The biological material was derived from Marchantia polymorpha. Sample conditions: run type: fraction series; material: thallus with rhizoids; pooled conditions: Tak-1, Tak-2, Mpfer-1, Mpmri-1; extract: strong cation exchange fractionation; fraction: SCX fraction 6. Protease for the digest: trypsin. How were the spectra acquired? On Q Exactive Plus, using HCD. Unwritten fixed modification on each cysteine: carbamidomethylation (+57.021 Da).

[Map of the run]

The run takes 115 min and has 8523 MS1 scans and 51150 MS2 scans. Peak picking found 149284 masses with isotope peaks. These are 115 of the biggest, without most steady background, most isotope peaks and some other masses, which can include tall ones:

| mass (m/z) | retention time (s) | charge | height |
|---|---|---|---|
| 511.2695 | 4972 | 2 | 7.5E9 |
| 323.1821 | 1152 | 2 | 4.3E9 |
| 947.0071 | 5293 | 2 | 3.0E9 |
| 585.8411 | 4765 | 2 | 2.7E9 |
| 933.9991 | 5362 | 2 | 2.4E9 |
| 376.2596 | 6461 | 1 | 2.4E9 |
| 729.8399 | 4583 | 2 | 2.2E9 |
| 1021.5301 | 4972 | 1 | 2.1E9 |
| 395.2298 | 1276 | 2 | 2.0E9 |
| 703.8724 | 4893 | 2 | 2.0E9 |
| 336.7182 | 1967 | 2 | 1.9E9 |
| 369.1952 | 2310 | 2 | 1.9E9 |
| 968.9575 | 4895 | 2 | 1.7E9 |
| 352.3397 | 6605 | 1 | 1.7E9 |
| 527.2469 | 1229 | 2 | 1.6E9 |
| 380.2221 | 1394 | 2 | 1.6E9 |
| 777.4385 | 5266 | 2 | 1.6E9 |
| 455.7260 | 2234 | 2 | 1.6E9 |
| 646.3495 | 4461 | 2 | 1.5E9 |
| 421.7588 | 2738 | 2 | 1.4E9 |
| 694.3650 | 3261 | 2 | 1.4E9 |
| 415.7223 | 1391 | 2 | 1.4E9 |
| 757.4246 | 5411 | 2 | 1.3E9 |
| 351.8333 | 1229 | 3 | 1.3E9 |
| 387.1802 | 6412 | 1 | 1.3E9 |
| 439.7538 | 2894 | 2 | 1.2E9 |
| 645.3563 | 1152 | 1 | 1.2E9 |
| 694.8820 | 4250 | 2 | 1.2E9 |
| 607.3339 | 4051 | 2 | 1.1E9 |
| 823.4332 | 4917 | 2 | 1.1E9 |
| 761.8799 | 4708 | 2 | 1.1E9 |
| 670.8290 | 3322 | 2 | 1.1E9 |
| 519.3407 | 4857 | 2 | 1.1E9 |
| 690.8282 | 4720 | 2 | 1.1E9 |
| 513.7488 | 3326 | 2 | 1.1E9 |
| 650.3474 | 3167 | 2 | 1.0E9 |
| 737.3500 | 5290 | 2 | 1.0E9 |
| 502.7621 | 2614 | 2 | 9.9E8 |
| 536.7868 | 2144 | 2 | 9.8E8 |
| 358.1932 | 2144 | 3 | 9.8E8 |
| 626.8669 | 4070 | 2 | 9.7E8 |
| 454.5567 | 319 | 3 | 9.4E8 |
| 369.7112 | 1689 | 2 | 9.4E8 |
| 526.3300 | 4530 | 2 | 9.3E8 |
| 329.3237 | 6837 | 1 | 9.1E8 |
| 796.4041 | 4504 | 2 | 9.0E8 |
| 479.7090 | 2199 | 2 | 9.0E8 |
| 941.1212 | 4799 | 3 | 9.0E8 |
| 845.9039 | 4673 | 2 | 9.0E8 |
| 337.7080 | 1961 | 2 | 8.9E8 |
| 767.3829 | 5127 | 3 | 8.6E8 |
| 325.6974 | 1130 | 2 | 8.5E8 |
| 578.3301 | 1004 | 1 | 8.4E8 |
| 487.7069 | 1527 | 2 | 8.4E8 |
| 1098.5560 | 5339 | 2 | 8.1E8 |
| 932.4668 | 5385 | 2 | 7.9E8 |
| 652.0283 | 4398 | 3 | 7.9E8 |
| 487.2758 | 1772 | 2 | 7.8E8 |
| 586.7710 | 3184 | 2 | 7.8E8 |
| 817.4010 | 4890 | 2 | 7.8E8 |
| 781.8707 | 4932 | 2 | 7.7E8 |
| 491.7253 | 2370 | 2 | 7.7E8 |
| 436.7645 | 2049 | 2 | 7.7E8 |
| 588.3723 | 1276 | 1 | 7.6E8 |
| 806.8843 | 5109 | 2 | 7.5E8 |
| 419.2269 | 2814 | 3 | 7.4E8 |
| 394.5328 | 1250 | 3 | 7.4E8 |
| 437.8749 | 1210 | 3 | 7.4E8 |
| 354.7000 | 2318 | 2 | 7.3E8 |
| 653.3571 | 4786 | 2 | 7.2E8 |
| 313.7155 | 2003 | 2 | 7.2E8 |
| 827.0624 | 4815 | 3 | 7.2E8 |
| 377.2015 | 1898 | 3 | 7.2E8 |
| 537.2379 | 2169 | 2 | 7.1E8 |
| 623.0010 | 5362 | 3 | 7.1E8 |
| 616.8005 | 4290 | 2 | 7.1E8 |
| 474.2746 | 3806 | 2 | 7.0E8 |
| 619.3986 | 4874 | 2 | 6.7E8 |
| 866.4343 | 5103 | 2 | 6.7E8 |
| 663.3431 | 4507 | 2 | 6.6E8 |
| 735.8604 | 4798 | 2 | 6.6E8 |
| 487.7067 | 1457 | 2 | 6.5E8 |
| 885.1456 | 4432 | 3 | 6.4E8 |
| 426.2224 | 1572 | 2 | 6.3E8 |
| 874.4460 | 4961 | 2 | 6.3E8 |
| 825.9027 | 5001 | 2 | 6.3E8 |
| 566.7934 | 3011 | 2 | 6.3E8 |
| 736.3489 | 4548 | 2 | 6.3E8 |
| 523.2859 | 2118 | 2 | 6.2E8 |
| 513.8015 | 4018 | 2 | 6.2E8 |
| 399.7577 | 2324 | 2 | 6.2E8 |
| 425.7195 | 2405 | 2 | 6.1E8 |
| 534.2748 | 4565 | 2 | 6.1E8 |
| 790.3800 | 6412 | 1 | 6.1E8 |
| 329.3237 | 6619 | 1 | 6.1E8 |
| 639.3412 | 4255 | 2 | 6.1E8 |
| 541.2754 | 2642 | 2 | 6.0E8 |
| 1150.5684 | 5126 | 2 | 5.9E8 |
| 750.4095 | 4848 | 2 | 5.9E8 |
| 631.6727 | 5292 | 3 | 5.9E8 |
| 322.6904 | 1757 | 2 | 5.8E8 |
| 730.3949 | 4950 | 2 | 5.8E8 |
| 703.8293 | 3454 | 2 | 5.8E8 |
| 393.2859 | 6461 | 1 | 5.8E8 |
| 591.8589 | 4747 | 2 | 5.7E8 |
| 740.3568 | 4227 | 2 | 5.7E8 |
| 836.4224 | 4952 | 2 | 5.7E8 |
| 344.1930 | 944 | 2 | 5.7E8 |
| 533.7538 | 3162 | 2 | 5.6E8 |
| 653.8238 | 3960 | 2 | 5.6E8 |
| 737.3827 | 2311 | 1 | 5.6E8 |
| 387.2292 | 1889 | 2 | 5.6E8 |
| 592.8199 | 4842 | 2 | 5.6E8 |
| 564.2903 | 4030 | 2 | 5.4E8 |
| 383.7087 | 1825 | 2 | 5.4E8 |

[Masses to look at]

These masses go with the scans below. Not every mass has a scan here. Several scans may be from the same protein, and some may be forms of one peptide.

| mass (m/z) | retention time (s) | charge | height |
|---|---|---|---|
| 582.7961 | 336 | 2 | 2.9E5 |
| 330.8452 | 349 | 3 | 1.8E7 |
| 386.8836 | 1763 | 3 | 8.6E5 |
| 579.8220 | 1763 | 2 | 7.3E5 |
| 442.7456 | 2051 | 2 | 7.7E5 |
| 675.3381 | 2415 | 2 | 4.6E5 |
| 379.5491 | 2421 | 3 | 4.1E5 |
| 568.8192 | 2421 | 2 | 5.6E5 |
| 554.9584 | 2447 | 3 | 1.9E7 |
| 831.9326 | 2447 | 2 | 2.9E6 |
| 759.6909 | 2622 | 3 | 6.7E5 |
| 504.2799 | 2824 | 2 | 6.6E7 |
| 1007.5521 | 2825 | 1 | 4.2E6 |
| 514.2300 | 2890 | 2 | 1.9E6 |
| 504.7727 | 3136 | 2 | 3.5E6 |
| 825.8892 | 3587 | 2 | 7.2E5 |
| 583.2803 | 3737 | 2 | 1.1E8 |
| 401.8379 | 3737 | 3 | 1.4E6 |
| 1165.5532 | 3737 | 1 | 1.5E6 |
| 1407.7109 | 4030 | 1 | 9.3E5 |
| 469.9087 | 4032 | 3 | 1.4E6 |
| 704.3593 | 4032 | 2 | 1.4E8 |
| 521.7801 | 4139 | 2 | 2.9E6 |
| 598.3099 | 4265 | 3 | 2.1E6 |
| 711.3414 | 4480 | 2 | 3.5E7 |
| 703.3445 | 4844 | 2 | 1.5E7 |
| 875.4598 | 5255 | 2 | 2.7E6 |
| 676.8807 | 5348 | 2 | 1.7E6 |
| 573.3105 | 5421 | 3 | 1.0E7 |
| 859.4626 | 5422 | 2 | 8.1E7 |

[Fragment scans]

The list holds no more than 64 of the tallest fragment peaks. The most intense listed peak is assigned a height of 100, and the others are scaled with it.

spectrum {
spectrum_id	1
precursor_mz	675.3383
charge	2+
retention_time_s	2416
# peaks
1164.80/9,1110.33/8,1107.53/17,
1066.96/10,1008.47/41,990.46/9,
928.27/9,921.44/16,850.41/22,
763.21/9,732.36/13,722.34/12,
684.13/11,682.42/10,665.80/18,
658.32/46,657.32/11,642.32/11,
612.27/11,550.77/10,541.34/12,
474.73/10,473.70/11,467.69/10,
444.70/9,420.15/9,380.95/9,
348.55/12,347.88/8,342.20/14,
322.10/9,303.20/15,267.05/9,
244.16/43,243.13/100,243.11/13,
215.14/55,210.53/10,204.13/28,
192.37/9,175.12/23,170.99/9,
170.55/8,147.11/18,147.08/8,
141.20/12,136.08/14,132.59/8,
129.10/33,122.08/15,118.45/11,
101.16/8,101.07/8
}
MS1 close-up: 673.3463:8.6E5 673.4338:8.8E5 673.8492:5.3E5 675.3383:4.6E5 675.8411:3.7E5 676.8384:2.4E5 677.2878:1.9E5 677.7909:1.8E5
Peak identities:
* 101.07 = immonium Q
* 129.10 = y1-18
* 147.11 = y1
* 204.13 = y2
* 215.14 = a2
* 243.13 = b2
* 303.20 = y3
* 342.20 = b3
* 420.15 = internal NSW(diox)
* 722.34 = y6
* 850.41 = y7
* 921.44 = y8
* 990.46 = y9-18
* 1008.47 = y9
* 1107.53 = y10
Peptide: IEVSAQNSW(diox)VGK
Confidence: probable
From: Triosephosphate isomerase (AXG93_1467s1070, A0A176WM57)

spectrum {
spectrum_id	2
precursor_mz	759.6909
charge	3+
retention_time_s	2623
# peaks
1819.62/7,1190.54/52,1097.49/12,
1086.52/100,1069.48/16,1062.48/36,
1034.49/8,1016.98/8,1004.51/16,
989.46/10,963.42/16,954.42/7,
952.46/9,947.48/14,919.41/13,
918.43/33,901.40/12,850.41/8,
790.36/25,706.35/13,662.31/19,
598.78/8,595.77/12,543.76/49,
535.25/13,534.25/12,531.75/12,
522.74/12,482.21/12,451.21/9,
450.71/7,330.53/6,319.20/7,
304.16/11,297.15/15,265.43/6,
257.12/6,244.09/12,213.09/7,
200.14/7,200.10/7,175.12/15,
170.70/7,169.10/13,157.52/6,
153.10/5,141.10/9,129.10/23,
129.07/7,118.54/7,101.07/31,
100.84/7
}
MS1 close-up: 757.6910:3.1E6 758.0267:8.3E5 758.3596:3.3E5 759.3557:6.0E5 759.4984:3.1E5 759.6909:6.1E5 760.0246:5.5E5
Peak identities:
* 101.07 = a2
* 129.07 = b2
* 141.10 = internal PA-28
* 169.10 = internal PA
* 175.12 = y1
* 200.10 = internal AQ
* 244.09 = b3
* 257.12 = internal QQ
* 297.15 = internal QPA
* 304.16 = y2
* 450.71 = y7-18^2
* 451.21 = y7-17^2
* 482.21 = b9^2
* 522.74 = b10-18^2
* 531.75 = b10^2
* 534.25 = y4
* 535.25 = y9-17^2
* 543.76 = y9^2
* 595.77 = b11^2
* 598.78 = y10-18^2
* 662.31 = y5
* 790.36 = y6
* 850.41 = y14^2
* 901.40 = y7-17
* 918.43 = y7
* 952.46 = y16^2
* 963.42 = b9
* 989.46 = y8
* 1016.98 = y17^2
* 1034.49 = a10
* 1062.48 = b10
* 1069.48 = y9-17
* 1086.52 = y9
* 1190.54 = b11
Peptide: AGDEGFRETVQPAQQQTEER picked at isotope +1
Confidence: secure
From: Glycerol-3-phosphate dehydrogenase [NAD(+)] (AXG93_960s1410, A0A176VGK7)

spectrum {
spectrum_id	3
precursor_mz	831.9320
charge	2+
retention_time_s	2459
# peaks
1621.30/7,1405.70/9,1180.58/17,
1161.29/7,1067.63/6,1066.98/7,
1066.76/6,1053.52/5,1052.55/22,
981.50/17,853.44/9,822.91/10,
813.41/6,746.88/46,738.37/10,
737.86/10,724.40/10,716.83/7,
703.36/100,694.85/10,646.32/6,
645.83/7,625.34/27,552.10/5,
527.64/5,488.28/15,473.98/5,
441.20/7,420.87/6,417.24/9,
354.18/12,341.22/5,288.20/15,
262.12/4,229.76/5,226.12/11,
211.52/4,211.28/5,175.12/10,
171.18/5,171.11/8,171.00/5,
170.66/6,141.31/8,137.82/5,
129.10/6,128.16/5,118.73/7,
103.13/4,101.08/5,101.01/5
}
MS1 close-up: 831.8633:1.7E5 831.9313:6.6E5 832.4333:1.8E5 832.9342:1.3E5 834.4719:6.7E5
Peak identities:
* 171.11 = b2
* 175.12 = y1
* 226.12 = internal PQ
* 288.20 = y2
* 354.18 = internal PQQ
* 417.24 = y3
* 441.20 = internal SPQQ
* 488.28 = y4
* 625.34 = y5
* 645.83 = y11-18^2
* 646.32 = y11-17^2
* 694.85 = y12-17^2
* 703.36 = y12^2
* 724.40 = y6
* 737.86 = y13-18^2
* 738.37 = y13-17^2
* 746.88 = y13^2
* 822.91 = prec-18^2
* 853.44 = y7
* 981.50 = y8
* 1052.55 = y9
* 1180.58 = y10
* 1405.70 = y12
Peptide: VASPQQAQEVHAEIR
Confidence: secure
From: Triosephosphate isomerase (AXG93_1467s1070, A0A176WM57)

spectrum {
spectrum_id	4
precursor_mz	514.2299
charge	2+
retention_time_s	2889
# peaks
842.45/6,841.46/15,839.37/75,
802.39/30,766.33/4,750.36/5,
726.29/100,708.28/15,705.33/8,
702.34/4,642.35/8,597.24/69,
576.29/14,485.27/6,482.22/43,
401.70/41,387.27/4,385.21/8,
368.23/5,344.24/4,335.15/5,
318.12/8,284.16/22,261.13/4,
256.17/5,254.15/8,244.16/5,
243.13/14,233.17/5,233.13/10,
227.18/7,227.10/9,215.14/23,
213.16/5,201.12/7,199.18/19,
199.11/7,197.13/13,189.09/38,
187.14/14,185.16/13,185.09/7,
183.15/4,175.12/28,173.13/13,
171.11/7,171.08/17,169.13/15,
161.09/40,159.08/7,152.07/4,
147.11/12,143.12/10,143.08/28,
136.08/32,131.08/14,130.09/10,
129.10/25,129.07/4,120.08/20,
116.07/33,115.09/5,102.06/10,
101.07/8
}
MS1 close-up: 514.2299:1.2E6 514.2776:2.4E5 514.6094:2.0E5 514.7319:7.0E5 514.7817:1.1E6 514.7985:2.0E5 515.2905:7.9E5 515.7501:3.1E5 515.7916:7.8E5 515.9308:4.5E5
Peak identities:
* 102.06 = immonium E
* 120.08 = immonium F
* 161.09 = a2
* 171.08 = b2-18
* 175.12 = y1
* 187.14 = internal TL-28
* 189.09 = b2
* 197.13 = internal TL-18
* 215.14 = internal TL
* 243.13 = internal LE
* 284.16 = b3-18
* 318.12 = y2-17
* 335.15 = y2
* 482.22 = y3
* 597.24 = y4
* 708.28 = y5-18
* 726.29 = y5
* 839.37 = y6
Peptide: STLEDFCR
Confidence: secure
From: Uncharacterized protein (AXG93_815s1370, A0A176W080)

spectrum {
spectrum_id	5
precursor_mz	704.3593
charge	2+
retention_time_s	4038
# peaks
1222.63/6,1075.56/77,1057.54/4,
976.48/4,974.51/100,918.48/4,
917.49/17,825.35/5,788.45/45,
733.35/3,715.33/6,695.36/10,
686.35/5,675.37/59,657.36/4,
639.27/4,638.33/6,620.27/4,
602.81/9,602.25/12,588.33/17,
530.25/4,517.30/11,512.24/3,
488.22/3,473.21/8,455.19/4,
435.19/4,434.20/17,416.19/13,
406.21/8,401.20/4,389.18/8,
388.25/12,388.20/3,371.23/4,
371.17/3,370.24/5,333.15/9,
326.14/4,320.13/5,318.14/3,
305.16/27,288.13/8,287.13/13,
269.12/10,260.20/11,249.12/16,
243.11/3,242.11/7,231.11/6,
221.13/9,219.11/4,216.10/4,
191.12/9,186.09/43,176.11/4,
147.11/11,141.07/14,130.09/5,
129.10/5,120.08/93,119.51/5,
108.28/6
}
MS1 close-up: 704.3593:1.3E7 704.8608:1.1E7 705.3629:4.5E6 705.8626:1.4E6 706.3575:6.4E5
Peak identities:
* 120.08 = immonium F
* 129.10 = y1-18
* 130.09 = y1-17
* 147.11 = y1
* 186.09 = b3
* 191.12 = internal AF-28
* 219.11 = internal AF
* 221.13 = internal FT-28
* 231.11 = internal FT-18
* 249.12 = internal FT
* 260.20 = y2
* 305.16 = a4
* 333.15 = b4
* 370.24 = y3-18
* 371.23 = y3-17
* 388.25 = y3
* 401.20 = internal TGEI
* 406.21 = a5
* 416.19 = b5-18
* 434.20 = b5
* 473.21 = b6-18
* 517.30 = y4
* 588.33 = y5
* 602.25 = b7-18
* 602.81 = y11-18^2
* 620.27 = b7
* 638.33 = y12-18^2
* 657.36 = y6-18
* 675.37 = y6
* 695.36 = prec-18^2
* 733.35 = b8
* 788.45 = y7
* 917.49 = y8
* 974.51 = y9
* 1057.54 = y10-18
* 1075.56 = y10
* 1222.63 = y11
Peptide: GGAFTGEISAEQLK
Confidence: secure
From: Triosephosphate isomerase (AXG93_1467s1070, A0A176WM57)

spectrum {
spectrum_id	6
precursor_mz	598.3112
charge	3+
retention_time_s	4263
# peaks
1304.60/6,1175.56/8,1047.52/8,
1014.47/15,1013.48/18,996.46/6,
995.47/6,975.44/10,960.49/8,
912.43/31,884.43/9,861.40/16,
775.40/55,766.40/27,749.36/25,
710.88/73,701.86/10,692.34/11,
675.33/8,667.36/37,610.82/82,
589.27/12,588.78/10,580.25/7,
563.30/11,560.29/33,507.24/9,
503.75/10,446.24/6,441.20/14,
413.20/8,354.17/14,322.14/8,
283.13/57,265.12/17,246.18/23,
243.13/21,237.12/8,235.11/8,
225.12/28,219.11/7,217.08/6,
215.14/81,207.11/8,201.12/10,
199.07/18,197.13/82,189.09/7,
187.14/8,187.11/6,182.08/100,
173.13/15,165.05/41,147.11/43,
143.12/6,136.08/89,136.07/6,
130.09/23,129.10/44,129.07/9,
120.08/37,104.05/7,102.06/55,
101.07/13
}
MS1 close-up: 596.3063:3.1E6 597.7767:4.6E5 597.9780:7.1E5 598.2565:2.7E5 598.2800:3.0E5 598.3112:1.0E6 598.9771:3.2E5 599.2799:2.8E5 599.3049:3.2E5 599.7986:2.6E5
Peak identities: no assignments
Peptide: unassigned

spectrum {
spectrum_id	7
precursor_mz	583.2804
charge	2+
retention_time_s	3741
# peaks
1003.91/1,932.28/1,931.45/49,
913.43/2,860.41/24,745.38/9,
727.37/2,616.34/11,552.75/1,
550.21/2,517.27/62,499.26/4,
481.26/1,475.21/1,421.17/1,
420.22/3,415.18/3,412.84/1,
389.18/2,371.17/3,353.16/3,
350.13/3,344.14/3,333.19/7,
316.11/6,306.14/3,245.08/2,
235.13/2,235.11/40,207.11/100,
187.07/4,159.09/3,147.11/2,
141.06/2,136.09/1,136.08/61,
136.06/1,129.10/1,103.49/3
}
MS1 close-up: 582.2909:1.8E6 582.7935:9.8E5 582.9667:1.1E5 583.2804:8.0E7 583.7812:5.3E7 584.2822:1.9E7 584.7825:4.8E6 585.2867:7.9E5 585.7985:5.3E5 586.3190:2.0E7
Peak identities:
* 129.10 = y1-18
* 136.08 = immonium Y
* 147.11 = y1
* 159.09 = immonium W
* 187.07 = internal AD
* 207.11 = a2
* 235.11 = b2
* 245.08 = internal DE
* 306.14 = b3
* 316.11 = internal ADE
* 333.19 = y2
* 344.14 = internal DEV
* 350.13 = internal YAD
* 353.16 = internal PSW-18
* 371.17 = internal PSW
* 415.18 = internal ADEV
* 420.22 = y3
* 421.17 = b4
* 499.26 = y4-18
* 517.27 = y4
* 550.21 = b5
* 616.34 = y5
* 727.37 = y6-18
* 745.38 = y6
* 860.41 = y7
* 913.43 = y8-18
* 931.45 = y8
Peptide: AYADEVPSWK
Confidence: secure
From: Triosephosphate isomerase (AXG93_1467s1070, A0A176WM57)

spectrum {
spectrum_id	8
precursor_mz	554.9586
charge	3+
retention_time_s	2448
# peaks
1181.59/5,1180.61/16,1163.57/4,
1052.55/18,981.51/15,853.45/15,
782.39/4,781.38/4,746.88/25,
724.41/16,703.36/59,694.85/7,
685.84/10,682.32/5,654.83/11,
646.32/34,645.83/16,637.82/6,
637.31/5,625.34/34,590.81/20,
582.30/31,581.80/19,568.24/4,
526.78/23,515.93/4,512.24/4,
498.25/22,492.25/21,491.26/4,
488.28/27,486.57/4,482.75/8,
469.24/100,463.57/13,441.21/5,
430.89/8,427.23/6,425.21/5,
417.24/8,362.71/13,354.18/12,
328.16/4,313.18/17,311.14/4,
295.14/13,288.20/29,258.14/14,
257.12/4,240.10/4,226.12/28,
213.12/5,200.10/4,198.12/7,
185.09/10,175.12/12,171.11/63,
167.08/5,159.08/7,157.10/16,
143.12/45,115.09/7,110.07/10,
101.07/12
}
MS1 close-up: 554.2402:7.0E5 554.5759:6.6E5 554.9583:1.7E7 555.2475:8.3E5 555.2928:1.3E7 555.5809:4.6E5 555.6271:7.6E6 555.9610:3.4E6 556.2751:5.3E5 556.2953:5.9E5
The same neutral mass as scan 3, at another charge and at about the same time. Shared peaks include that scan's y5, y6, y7, y8, y9, y10, y12^2 and y13^2.
Peak identities:
* 101.07 = immonium Q
* 110.07 = immonium H
* 143.12 = a2
* 157.10 = internal SP-28
* 159.08 = internal AS
* 167.08 = internal SP-18
* 171.11 = b2
* 175.12 = y1
* 185.09 = internal SP
* 198.12 = internal PQ-28
* 200.10 = internal QA
* 226.12 = internal PQ
* 257.12 = internal QQ
* 258.14 = b3
* 288.20 = y2
* 313.18 = y5^2
* 328.16 = internal QQA
* 354.18 = internal PQQ
* 362.71 = y6^2
* 417.24 = y3
* 425.21 = internal PQQA
* 427.23 = y7^2
* 441.21 = internal SPQQ
* 469.24 = y12^3
* 482.75 = y8-17^2
* 488.28 = y4
* 491.26 = y8^2
* 498.25 = y13^3
* 526.78 = y9^2
* 581.80 = y10-18^2
* 582.30 = y10-17^2
* 590.81 = y10^2
* 625.34 = y5
* 645.83 = y11-18^2
* 646.32 = y11-17^2
* 654.83 = y11^2
* 694.85 = y12-17^2
* 703.36 = y12^2
* 724.41 = y6
* 746.88 = y13^2
* 782.39 = y14^2
* 853.45 = y7
* 981.51 = y8
* 1052.55 = y9
* 1163.57 = y10-17
* 1180.61 = y10
Peptide: VASPQQAQEVHAEIR
Confidence: secure
From: Triosephosphate isomerase (AXG93_1467s1070, A0A176WM57)

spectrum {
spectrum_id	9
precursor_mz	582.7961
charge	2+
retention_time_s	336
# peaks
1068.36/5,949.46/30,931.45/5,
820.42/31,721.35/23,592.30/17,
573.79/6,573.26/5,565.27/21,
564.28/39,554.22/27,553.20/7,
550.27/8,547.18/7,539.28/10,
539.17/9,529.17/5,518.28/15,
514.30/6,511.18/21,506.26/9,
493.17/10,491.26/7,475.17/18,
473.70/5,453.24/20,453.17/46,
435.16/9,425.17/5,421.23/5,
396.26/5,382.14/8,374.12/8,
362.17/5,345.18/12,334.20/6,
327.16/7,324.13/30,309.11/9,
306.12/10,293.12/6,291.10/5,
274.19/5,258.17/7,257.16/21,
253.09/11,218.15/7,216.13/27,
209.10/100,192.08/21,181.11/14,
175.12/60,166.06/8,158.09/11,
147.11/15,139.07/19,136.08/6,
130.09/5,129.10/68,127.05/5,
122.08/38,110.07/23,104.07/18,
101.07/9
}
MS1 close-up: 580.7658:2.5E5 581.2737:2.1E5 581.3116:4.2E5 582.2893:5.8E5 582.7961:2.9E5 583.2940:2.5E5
Peak identities:
* 158.09 = y1-17
* 175.12 = y1
* 216.13 = b2
* 327.16 = b3-18
* 345.18 = b3
* 491.26 = y5
* 539.28 = y10^2
* 573.79 = prec-18^2
* 592.30 = y6
* 721.35 = y7
* 820.42 = y8
* 931.45 = y9-18
* 949.46 = y9
Peptide: SKEVETGSTAR
Confidence: secure
From: OTU domain-containing protein (MARPO_0012s0095, A0A2R6XJ51)

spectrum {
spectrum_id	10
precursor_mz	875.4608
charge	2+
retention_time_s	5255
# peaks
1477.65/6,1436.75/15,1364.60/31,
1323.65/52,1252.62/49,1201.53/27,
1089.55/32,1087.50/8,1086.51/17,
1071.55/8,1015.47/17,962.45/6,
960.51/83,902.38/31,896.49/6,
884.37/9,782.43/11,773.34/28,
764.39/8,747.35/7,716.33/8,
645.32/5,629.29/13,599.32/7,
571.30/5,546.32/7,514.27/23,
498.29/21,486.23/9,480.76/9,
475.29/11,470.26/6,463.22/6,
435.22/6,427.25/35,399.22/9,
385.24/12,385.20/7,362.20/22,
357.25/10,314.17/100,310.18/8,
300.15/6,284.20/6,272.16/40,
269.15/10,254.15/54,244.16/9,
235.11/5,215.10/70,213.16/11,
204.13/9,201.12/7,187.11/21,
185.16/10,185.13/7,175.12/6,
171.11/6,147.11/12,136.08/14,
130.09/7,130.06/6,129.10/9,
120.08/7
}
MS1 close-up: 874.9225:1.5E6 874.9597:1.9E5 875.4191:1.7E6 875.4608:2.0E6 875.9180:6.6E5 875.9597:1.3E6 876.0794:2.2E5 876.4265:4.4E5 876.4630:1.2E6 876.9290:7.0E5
Peak identities:
* 129.10 = y1-18
* 130.09 = y1-17
* 136.08 = immonium Y
* 147.11 = y1
* 171.11 = internal IG
* 185.13 = internal IA
* 185.16 = internal VI-28
* 187.11 = a2
* 204.13 = y2
* 213.16 = internal VI
* 215.10 = b2
* 235.11 = internal AY
* 254.15 = internal IGT-18
* 272.16 = internal IGT
* 284.20 = internal VIA
* 314.17 = b3
* 362.20 = y4
* 427.25 = b4
* 475.29 = y5
* 480.76 = y9^2
* 486.23 = internal PVW(diox)A
* 498.29 = b5
* 546.32 = y6
* 764.39 = y7
* 960.51 = y9
* 1071.55 = y10-18
* 1089.55 = y10
* 1252.62 = y11
* 1323.65 = y12
* 1436.75 = y13
Peptide: DVVIAYEPVW(diox)AIGTGK
Confidence: probable
From: Triosephosphate isomerase (AXG93_1467s1070, A0A176WM57)

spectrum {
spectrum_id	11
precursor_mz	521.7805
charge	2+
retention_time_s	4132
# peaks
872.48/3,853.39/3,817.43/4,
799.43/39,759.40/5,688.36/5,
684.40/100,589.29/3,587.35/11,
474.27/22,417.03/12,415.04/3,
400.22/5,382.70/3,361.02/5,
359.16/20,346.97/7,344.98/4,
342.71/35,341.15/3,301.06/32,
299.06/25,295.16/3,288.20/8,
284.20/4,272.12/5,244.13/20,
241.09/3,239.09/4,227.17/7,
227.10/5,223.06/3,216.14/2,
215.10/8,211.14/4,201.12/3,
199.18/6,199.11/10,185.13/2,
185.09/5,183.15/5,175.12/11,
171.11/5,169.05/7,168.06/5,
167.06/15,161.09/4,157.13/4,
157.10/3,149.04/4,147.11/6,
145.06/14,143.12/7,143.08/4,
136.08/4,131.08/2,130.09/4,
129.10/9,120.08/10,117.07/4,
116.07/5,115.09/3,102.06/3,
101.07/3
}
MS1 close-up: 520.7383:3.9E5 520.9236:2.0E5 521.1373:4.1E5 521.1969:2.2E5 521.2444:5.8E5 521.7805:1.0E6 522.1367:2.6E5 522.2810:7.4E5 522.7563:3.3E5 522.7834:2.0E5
Peak identities:
* 102.06 = immonium E
* 117.07 = a2
* 129.10 = internal GV-28
* 145.06 = b2
* 157.10 = internal GV
* 175.12 = y1
* 183.15 = internal PL-28
* 211.14 = internal PL
* 215.10 = internal VD
* 216.14 = a3
* 244.13 = b3
* 272.12 = internal GVD
* 288.20 = y2
* 341.15 = b4-18
* 342.71 = y6^2
* 359.16 = b4
* 400.22 = y7^2
* 474.27 = y4
* 587.35 = y5
* 684.40 = y6
* 799.43 = y7
Peptide: SGVDPLGELR
Confidence: secure
From: Uncharacterized protein (AXG93_815s1370, A0A176W080)
Probably co-isolated: AVLAVADLDR [z=2] - b2 171.11, b3 284.20, y6 688.36, y7 759.40, y8 872.48

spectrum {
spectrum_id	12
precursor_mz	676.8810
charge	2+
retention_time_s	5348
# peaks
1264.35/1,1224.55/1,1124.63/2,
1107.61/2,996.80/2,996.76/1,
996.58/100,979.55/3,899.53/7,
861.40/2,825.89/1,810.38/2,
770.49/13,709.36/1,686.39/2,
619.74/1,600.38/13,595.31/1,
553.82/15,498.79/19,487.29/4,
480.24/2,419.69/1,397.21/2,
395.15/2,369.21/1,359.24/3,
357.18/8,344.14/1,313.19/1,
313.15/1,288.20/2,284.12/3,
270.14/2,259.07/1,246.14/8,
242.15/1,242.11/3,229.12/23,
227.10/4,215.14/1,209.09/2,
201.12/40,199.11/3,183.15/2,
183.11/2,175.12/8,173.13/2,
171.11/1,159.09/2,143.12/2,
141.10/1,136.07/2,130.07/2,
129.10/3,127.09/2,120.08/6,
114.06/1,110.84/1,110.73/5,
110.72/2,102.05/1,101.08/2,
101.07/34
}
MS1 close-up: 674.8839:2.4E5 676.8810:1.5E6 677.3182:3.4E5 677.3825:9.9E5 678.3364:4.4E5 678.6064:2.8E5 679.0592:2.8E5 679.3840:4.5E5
Peak identities:
* 101.07 = immonium Q
* 102.05 = immonium E
* 143.12 = internal GI-28
* 171.11 = internal GI
* 175.12 = y1
* 199.11 = internal PE-28
* 201.12 = a2
* 209.09 = internal PE-18
* 227.10 = internal PE
* 229.12 = b2
* 242.15 = internal LQ
* 284.12 = internal PEG
* 288.20 = y2
* 313.19 = internal LQA
* 357.18 = b3
* 359.24 = y3
* 397.21 = internal PEGI
* 487.29 = y4
* 498.79 = y9^2
* 553.82 = y10-18^2
* 600.38 = y5
* 770.49 = y7
* 899.53 = y8
* 979.55 = y9-17
* 996.58 = y9
* 1107.61 = y10-17
* 1124.63 = y10
Peptide: DLQPEGILQALR
Confidence: secure
From: Glycerol-3-phosphate dehydrogenase [NAD(+)] (AXG93_960s1410, A0A176VGK7)

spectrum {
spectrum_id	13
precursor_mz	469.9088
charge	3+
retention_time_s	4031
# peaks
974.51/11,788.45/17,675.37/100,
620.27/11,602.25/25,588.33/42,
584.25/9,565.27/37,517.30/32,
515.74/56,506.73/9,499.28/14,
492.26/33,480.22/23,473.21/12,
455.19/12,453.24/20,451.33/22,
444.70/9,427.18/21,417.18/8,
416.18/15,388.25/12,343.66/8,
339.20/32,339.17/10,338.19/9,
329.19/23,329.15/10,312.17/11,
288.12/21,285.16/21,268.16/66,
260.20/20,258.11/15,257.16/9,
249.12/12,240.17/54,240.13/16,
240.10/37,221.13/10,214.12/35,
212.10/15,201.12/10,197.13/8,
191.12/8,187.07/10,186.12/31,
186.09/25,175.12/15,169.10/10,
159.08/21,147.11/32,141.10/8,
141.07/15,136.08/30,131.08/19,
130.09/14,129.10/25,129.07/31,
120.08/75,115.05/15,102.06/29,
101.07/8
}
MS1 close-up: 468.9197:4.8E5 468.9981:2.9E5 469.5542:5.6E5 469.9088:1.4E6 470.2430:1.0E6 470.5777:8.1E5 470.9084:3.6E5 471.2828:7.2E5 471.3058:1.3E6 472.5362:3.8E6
The same neutral mass as scan 5, at another charge and at about the same time. Shared peaks include scan 5's y1, y2, y3, y4, y5, y6, y7 and y9.
Peak identities:
* 101.07 = immonium Q
* 102.06 = immonium E
* 115.05 = b2
* 120.08 = immonium F
* 129.10 = y1-18
* 130.09 = y1-17
* 147.11 = y1
* 186.09 = b3
* 260.20 = y2
* 288.12 = internal TGE
* 329.15 = internal AEQ
* 338.19 = y6^2
* 388.25 = y3
* 416.18 = internal SAEQ
* 473.21 = b6-18
* 499.28 = y4-18
* 517.30 = y4
* 588.33 = y5
* 602.25 = b7-18
* 620.27 = b7
* 675.37 = y6
* 788.45 = y7
* 974.51 = y9
Peptide: GGAFTGEISAEQLK
Confidence: secure
From: Triosephosphate isomerase (AXG93_1467s1070, A0A176WM57)

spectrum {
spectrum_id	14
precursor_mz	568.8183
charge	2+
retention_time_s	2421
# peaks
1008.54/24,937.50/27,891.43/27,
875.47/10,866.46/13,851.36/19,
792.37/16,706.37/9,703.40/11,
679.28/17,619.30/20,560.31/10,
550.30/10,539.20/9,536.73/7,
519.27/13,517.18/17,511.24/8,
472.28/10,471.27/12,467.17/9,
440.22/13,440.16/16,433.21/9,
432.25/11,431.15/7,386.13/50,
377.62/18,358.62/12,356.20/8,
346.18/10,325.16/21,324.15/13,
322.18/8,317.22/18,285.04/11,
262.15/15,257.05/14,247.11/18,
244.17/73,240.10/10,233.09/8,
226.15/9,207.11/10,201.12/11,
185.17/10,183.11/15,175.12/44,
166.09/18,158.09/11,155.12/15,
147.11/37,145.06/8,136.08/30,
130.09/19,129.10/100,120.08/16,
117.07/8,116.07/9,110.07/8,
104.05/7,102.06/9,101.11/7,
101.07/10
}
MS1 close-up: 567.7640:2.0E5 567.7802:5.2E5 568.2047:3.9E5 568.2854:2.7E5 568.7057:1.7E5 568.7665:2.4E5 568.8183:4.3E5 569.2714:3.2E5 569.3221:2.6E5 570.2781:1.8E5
Peak identities:
* 101.11 = a1
* 129.10 = y1-18
* 130.09 = y1-17
* 136.08 = immonium Y
* 147.11 = y1
* 183.11 = b2-17
* 317.22 = y3
* 432.25 = y4
* 519.27 = y5
* 560.31 = prec-17^2
* 703.40 = y7
* 866.46 = y8
* 937.50 = y9
* 1008.54 = y10
Peptide: KAAYALSN(deam)GLK
Confidence: secure
From: Triosephosphate isomerase (AXG93_1467s1070, A0A176WM57)

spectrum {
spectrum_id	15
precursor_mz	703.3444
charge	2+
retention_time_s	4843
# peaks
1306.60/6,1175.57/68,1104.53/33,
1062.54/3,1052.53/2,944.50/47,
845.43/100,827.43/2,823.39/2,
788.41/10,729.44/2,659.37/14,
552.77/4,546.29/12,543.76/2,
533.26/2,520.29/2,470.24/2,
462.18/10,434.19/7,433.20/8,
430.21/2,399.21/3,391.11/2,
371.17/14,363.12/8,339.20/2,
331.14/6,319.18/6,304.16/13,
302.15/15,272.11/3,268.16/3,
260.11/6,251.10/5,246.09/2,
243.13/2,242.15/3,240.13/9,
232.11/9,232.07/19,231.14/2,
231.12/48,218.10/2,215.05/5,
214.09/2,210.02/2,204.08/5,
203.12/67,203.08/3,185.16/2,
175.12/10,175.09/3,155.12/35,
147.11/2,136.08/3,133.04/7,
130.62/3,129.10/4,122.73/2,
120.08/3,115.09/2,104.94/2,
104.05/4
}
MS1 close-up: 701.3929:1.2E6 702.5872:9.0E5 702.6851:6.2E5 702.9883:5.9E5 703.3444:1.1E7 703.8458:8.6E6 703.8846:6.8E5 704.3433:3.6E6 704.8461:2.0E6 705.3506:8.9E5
Peak identities:
* 104.05 = immonium M
* 133.04 = immonium C(cam)
* 175.09 = internal MA-28
* 175.12 = y1
* 203.08 = internal MA
* 203.12 = a2
* 204.08 = internal AC-28
* 231.12 = b2
* 232.07 = internal AC
* 232.11 = internal CV-28
* 243.13 = internal EL
* 260.11 = internal CV
* 302.15 = b3
* 304.16 = y2
* 331.14 = internal ACV
* 363.12 = internal MAC
* 433.20 = y3
* 434.19 = a4
* 462.18 = b4
* 543.76 = y9-18^2
* 546.29 = y4
* 552.77 = y9^2
* 659.37 = y5
* 788.41 = y6
* 827.43 = y7-18
* 845.43 = y7
* 944.50 = y8
* 1104.53 = y9
* 1175.57 = y10
* 1306.60 = y11
Peptide: VMACVGELLEER
Confidence: secure
From: Triosephosphate isomerase (AXG93_1467s1070, A0A176WM57)

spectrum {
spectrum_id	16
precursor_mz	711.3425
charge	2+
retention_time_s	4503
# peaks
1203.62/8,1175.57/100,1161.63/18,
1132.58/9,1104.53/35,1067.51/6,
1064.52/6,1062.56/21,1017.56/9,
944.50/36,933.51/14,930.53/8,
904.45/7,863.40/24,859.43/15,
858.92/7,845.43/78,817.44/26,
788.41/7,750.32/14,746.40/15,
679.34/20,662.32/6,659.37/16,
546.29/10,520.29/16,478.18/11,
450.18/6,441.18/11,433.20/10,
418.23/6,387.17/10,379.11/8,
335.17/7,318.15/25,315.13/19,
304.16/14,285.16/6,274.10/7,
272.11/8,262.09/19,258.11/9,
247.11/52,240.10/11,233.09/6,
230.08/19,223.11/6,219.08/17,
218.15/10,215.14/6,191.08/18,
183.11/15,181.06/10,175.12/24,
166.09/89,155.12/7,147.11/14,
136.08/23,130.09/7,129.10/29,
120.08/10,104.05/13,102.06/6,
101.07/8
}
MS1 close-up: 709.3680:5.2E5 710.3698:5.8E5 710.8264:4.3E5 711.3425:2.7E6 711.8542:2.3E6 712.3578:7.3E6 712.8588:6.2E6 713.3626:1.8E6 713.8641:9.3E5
Relative to scan 15, this peptide measures about 16.00 Da heavier. Recurring here: that scan's y3, y4, y5, y6, y7, y8, y9 and y10. Shifted by that mass: that scan's b2 to 247.11, b3 to 318.15, b4 to 478.18.
Peak identities:
* 102.06 = immonium E
* 104.05 = immonium M
* 175.12 = y1
* 183.11 = b2-64
* 247.11 = b2
* 304.16 = y2
* 318.15 = b3
* 379.11 = internal M(ox)AC
* 433.20 = y3
* 450.18 = a4
* 478.18 = b4
* 546.29 = y4
* 659.37 = y5
* 679.34 = prec-64^2
* 788.41 = y6
* 845.43 = y7
* 944.50 = y8
* 1104.53 = y9
* 1175.57 = y10
Peptide: VM(ox)ACVGELLEER
Confidence: secure
From: Triosephosphate isomerase (AXG93_1467s1070, A0A176WM57)
Probably co-isolated: NM(ox)VESLNVPTFR [z=2] - b2 262.09, y4 520.29, y8 933.51, y9 1062.56, y10 1161.63

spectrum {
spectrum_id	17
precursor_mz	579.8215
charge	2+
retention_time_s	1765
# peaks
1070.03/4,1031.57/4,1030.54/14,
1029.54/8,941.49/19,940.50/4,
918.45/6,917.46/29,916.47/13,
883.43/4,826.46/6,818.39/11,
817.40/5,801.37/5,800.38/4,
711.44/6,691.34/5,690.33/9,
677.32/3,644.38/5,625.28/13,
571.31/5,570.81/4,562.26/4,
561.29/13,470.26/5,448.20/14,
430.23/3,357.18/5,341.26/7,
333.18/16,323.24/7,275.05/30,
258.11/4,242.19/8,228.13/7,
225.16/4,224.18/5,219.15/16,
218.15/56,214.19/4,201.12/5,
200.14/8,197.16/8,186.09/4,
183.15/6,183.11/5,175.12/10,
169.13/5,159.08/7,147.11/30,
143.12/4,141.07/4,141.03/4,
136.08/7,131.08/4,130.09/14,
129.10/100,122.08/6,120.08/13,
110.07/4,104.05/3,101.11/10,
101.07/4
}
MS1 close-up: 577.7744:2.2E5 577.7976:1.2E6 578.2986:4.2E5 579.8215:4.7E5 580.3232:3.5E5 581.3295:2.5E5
Peak identities:
* 101.07 = immonium Q
* 101.11 = a1
* 129.10 = y1-18
* 130.09 = y1-17
* 147.11 = y1
* 200.14 = y2-18
* 201.12 = y2-17
* 214.19 = a2
* 218.15 = y2
* 224.18 = b2-18
* 225.16 = b2-17
* 228.13 = internal VQ
* 242.19 = b2
* 258.11 = internal QE
* 323.24 = b3-18
* 333.18 = y3
* 341.26 = b3
* 357.18 = internal VQE
* 448.20 = y4
* 561.29 = y5
* 570.81 = prec-18^2
* 571.31 = prec-17^2
* 690.33 = y6
* 711.44 = b6
* 800.38 = y7-18
* 801.37 = y7-17
* 818.39 = y7
* 826.46 = b7
* 917.46 = y8
* 941.49 = b8
* 1030.54 = y9
Peptide: KLVQELN(deam)DAK
Confidence: secure
From: Triosephosphate isomerase (AXG93_1467s1070, A0A176WM57)

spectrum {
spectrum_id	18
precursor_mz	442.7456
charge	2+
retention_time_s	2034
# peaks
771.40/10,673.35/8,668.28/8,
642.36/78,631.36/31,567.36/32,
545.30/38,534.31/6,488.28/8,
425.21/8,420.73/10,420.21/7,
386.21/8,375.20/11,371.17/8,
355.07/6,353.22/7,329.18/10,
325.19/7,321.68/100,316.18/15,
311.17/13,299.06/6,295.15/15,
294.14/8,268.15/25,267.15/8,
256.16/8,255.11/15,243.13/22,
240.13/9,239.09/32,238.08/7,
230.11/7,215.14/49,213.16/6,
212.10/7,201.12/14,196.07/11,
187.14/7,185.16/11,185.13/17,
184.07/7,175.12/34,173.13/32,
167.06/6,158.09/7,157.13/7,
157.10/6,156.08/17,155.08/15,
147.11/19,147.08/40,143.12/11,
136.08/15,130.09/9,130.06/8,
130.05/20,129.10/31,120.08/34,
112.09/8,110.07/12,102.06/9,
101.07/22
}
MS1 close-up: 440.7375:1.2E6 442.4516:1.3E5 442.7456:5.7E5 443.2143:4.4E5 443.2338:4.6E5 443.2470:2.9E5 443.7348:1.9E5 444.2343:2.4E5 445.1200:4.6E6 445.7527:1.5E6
Peak identities:
* 102.06 = immonium E
* 112.09 = immonium R-17
* 158.09 = y1-17
* 175.12 = y1
* 215.14 = a2
* 243.13 = b2
* 321.68 = y6^2
* 375.20 = y3
* 386.21 = y7^2
* 488.28 = y4
* 545.30 = y5
* 642.36 = y6
* 771.40 = y7
Peptide: LEPGLAER
Confidence: probable
From: Uncharacterized protein (AXG93_815s1370, A0A176W080)

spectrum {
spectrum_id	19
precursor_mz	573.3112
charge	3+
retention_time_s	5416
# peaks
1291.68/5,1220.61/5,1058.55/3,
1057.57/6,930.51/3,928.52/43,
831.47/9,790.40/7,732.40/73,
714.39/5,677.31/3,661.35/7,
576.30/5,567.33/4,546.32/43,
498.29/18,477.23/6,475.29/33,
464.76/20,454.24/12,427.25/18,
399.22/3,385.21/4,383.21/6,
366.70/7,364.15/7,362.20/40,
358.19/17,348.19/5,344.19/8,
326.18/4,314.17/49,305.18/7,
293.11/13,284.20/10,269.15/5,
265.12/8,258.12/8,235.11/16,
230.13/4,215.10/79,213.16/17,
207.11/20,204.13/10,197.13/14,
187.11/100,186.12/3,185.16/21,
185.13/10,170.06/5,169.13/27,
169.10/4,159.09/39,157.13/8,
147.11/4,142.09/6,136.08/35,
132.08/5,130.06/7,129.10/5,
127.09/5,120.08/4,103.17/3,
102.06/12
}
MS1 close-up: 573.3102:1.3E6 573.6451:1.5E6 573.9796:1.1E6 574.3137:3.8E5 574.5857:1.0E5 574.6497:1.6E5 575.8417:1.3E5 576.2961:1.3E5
Relative to scan 10, the neutral mass is about 32.00 Da lighter. The peaks in common include that scan's b3, b4, b5, y1, y2, y4, y5 and y6. Moved by the same mass, divided by the ion's charge: that scan's y7 to 732.40, y9 to 928.52, y9^2 to 464.76, y10 to 1057.57, y12 to 1291.68.
Peak identities:
* 102.06 = immonium E
* 129.10 = y1-18
* 136.08 = immonium Y
* 147.11 = y1
* 157.13 = internal IA-28
* 159.09 = immonium W
* 169.13 = internal PV-28
* 185.13 = internal IA
* 185.16 = internal VI-28
* 186.12 = y2-18
* 187.11 = a2
* 197.13 = internal PV
* 204.13 = y2
* 207.11 = internal AY-28
* 213.16 = internal VI
* 215.10 = b2
* 230.13 = internal WA-28
* 235.11 = internal AY
* 258.12 = internal WA
* 265.12 = internal YE-28
* 284.20 = internal VIA
* 293.11 = internal YE
* 305.18 = y3
* 314.17 = b3
* 344.19 = y4-18
* 348.19 = internal IAY
* 358.19 = y7-17^2
* 362.20 = y4
* 364.15 = internal AYE
* 366.70 = y7^2
* 383.21 = internal PVW
* 427.25 = b4
* 454.24 = internal PVWA
* 464.76 = y9^2
* 475.29 = y5
* 477.23 = internal IAYE
* 498.29 = b5
* 546.32 = y6
* 567.33 = internal PVWAI
* 661.35 = b6
* 714.39 = y7-18
* 732.40 = y7
* 790.40 = b7
* 831.47 = y8
* 928.52 = y9
* 1057.57 = y10
* 1291.68 = y12
Peptide: DVVIAYEPVWAIGTGK
Confidence: secure
From: Triosephosphate isomerase (AXG93_1467s1070, A0A176WM57)

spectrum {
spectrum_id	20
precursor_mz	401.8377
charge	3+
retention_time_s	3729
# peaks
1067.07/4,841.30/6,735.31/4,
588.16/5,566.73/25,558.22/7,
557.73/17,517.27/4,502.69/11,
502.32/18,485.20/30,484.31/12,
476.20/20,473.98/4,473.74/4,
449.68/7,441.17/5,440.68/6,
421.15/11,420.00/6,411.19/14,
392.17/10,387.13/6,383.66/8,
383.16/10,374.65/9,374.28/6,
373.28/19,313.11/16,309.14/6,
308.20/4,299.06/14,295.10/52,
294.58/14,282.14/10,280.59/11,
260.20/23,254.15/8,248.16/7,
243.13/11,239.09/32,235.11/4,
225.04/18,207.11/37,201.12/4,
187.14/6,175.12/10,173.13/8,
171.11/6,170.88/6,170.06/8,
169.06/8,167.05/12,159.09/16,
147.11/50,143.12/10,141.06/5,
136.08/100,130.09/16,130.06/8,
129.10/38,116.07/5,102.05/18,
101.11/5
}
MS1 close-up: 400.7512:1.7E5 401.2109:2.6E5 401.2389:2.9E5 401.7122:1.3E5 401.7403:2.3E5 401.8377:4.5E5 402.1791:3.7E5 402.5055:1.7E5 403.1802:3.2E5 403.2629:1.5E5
Compared with scan 7, the neutral mass is about 37.95 Da heavier. The peaks in common include that scan's b2, y1 and y4. Moved by the same mass: scan 7's b5 to 588.16.
Peak identities:
* 101.11 = immonium K
* 129.10 = y1-18
* 130.09 = y1-17
* 136.08 = immonium Y
* 147.11 = y1
* 159.09 = immonium W
* 207.11 = a2
* 235.11 = b2
* 383.16 = y6-18^2
* 383.66 = y6-17^2
* 392.17 = y6^2
* 440.68 = y7-18^2
* 441.17 = y7-17^2
* 449.68 = y7^2
* 476.20 = y8-18^2
* 485.20 = y8^2
* 517.27 = y4
* 557.73 = y9-18^2
* 558.22 = y9-17^2
* 566.73 = y9^2
* 588.16 = b5
Peptide: AYADEVPSWK plus a calcium ion in place of two protons (+37.947 Da), site not determined
Confidence: probable
From: Triosephosphate isomerase (AXG93_1467s1070, A0A176WM57)

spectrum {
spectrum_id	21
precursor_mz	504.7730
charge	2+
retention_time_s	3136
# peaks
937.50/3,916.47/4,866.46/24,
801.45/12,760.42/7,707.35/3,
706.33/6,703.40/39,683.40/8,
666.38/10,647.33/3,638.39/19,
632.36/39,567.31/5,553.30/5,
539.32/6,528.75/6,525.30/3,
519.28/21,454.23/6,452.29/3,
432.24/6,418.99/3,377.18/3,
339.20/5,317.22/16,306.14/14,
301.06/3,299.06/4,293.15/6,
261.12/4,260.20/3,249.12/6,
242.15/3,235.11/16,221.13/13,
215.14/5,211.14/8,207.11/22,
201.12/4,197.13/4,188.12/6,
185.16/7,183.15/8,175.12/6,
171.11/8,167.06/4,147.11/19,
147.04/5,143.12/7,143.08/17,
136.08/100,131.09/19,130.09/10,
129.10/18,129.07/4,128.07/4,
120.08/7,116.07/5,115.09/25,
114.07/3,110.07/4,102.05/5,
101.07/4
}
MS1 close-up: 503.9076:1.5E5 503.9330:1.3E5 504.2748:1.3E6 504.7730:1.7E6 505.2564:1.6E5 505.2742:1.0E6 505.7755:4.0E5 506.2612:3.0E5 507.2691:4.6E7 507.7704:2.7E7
Compared with scan 14, this peptide measures about 128.09 Da lighter. Shared peaks include scan 14's y1, y3, y4, y5, y7, y8 and y9.
Peak identities:
* 115.09 = a2
* 129.10 = y1-18
* 130.09 = y1-17
* 136.08 = immonium Y
* 143.08 = b2
* 143.12 = internal GL-28
* 147.11 = y1
* 171.11 = internal GL
* 201.12 = internal LS
* 207.11 = internal AY-28
* 235.11 = internal AY
* 260.20 = y2
* 306.14 = b3
* 317.22 = y3
* 377.18 = b4
* 432.24 = y4
* 519.28 = y5
* 632.36 = y6
* 703.40 = y7
* 866.46 = y8
* 937.50 = y9
Peptide: AAYALSN(deam)GLK
Confidence: secure
From: Triosephosphate isomerase (AXG93_1467s1070, A0A176WM57)

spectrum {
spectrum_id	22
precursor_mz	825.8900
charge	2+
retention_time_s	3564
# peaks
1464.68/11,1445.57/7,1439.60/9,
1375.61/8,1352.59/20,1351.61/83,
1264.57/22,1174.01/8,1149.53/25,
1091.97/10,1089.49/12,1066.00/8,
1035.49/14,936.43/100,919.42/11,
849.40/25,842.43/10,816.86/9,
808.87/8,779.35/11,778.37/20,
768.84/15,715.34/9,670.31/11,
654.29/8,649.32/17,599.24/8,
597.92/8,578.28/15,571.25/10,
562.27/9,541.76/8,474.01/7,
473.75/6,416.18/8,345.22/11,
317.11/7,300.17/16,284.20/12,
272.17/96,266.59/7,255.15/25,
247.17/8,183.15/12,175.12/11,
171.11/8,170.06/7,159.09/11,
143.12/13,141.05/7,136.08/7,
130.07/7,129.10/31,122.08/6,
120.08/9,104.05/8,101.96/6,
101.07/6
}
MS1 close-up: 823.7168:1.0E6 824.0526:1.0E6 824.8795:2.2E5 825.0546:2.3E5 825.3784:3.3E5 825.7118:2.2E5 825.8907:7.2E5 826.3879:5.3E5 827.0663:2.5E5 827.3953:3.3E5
Peak identities:
* 101.07 = immonium Q
* 159.09 = immonium W
* 175.12 = y1
* 272.17 = a2
* 300.17 = b2
* 317.11 = internal SDN
* 416.18 = internal SDNV
* 578.28 = y5
* 599.24 = b5-17
* 649.32 = y6
* 715.34 = b6
* 778.37 = y7
* 849.40 = y8
* 919.42 = y9-17
* 936.43 = y9
* 1035.49 = y10
* 1149.53 = y11
* 1264.57 = y12
* 1351.61 = y13
* 1375.61 = b13
* 1464.68 = y14
Peptide: WISDNVSAEASSQTR
Confidence: secure
From: Triosephosphate isomerase (AXG93_1467s1070, A0A176WM57)

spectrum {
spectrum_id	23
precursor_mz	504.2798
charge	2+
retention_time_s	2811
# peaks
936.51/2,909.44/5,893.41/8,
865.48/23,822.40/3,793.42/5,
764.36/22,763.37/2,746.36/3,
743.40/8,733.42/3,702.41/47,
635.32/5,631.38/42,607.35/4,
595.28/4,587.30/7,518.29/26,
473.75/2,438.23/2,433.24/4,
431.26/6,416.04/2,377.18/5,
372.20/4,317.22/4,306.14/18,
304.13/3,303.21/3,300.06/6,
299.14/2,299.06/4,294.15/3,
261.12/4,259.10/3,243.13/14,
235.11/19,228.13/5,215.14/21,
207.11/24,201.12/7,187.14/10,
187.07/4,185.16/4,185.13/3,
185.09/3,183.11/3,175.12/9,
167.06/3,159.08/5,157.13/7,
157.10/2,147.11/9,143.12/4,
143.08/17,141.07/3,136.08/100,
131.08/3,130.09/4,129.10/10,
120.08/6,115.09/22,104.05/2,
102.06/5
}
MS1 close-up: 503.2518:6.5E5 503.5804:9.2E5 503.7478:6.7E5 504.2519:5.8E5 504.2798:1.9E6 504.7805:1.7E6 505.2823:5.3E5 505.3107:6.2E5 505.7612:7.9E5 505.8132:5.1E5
Relative to scan 21, this peptide measures about 0.99 Da lighter. The peaks in common include that scan's b2, b3, b4, y1 and y3. Shifted by that mass: that scan's y4 to 431.26, y5 to 518.29, y6 to 631.38, y7 to 702.41, y8 to 865.48.
Peak identities:
* 115.09 = a2
* 129.10 = y1-18
* 130.09 = y1-17
* 136.08 = immonium Y
* 143.08 = b2
* 147.11 = y1
* 157.13 = internal AL-28
* 183.11 = internal LS-18
* 185.13 = internal AL
* 201.12 = internal LS
* 207.11 = internal AY-28
* 235.11 = internal AY
* 259.10 = internal SNG
* 306.14 = b3
* 317.22 = y3
* 377.18 = b4
* 431.26 = y4
* 433.24 = y8^2
* 518.29 = y5
* 631.38 = y6
* 702.41 = y7
* 865.48 = y8
* 936.51 = y9
Peptide: AAYALSNGLK
Confidence: secure
From: Triosephosphate isomerase (AXG93_1467s1070, A0A176WM57)

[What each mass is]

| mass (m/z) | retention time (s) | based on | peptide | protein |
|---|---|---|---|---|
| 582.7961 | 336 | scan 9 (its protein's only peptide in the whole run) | SKEVETGSTAR | OTU domain-containing protein (A0A2R6XJ51) (rests on one peptide) |
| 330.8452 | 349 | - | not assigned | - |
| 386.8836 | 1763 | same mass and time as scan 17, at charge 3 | KLVQELN(deam)DAK | Triosephosphate isomerase (A0A176WM57) |
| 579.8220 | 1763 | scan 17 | KLVQELN(deam)DAK | Triosephosphate isomerase (A0A176WM57) |
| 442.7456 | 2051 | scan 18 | LEPGLAER | Uncharacterized protein (A0A176W080) |
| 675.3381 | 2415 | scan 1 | IEVSAQNSW(diox)VGK | Triosephosphate isomerase (A0A176WM57) |
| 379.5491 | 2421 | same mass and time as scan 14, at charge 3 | KAAYALSN(deam)GLK | Triosephosphate isomerase (A0A176WM57) |
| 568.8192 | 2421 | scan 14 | KAAYALSN(deam)GLK | Triosephosphate isomerase (A0A176WM57) |
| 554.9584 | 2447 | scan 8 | VASPQQAQEVHAEIR | Triosephosphate isomerase (A0A176WM57) |
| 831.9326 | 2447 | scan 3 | VASPQQAQEVHAEIR | Triosephosphate isomerase (A0A176WM57) |
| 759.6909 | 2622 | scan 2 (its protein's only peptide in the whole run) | AGDEGFRETVQPAQQQTEER picked at isotope +1 | Glycerol-3-phosphate dehydrogenase [NAD(+)] (A0A176VGK7) (rests on one peptide) |
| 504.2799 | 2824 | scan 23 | AAYALSNGLK | Triosephosphate isomerase (A0A176WM57) |
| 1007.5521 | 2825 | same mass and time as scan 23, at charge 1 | AAYALSNGLK | Triosephosphate isomerase (A0A176WM57) |
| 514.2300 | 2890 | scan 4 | STLEDFCR | Uncharacterized protein (A0A176W080) |
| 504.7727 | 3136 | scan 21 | AAYALSN(deam)GLK | Triosephosphate isomerase (A0A176WM57) |
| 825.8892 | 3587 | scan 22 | WISDNVSAEASSQTR | Triosephosphate isomerase (A0A176WM57) |
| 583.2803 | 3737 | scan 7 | AYADEVPSWK | Triosephosphate isomerase (A0A176WM57) |
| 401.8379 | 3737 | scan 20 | AYADEVPSWK, carrying a calcium ion in place of two protons (+37.947 Da) at an undetermined site | Triosephosphate isomerase (A0A176WM57) |
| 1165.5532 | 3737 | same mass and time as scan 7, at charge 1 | AYADEVPSWK | Triosephosphate isomerase (A0A176WM57) |
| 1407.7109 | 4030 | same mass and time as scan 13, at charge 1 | GGAFTGEISAEQLK | Triosephosphate isomerase (A0A176WM57) |
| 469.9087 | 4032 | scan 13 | GGAFTGEISAEQLK | Triosephosphate isomerase (A0A176WM57) |
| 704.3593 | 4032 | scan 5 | GGAFTGEISAEQLK | Triosephosphate isomerase (A0A176WM57) |
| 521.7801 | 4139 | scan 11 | SGVDPLGELR | Uncharacterized protein (A0A176W080) |
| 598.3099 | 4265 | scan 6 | not assigned | - |
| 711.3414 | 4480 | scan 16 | VM(ox)ACVGELLEER | Triosephosphate isomerase (A0A176WM57) |
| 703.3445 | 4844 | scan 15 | VMACVGELLEER | Triosephosphate isomerase (A0A176WM57) |
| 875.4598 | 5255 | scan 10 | DVVIAYEPVW(diox)AIGTGK | Triosephosphate isomerase (A0A176WM57) |
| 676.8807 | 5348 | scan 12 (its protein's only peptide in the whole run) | DLQPEGILQALR | Glycerol-3-phosphate dehydrogenase [NAD(+)] (A0A176VGK7) (rests on one peptide) |
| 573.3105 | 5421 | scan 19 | DVVIAYEPVWAIGTGK | Triosephosphate isomerase (A0A176WM57) |
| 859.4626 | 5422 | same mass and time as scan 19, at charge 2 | DVVIAYEPVWAIGTGK | Triosephosphate isomerase (A0A176WM57) |

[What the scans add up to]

- Scans 1, 3, 5, 7, 8, 10, 13, 14, 15, 16, 17, 19, 20, 21, 22 and 23: 10 peptides of Triosephosphate isomerase (AXG93_1467s1070, A0A176WM57). These scans cover residues 121-130, 157-182, 210-232, 247-287 and 289-303 of its 353 residues.
- Scans 2 and 12: 2 peptides of Glycerol-3-phosphate dehydrogenase [NAD(+)] (AXG93_960s1410, A0A176VGK7). These scans cover residues 2-21 and 418-429 of its 487 residues.
- Scans 4, 11 and 18: 3 peptides of Uncharacterized protein (AXG93_815s1370, A0A176W080). These scans cover residues 231-238, 342-351 and 492-499 of its 613 residues.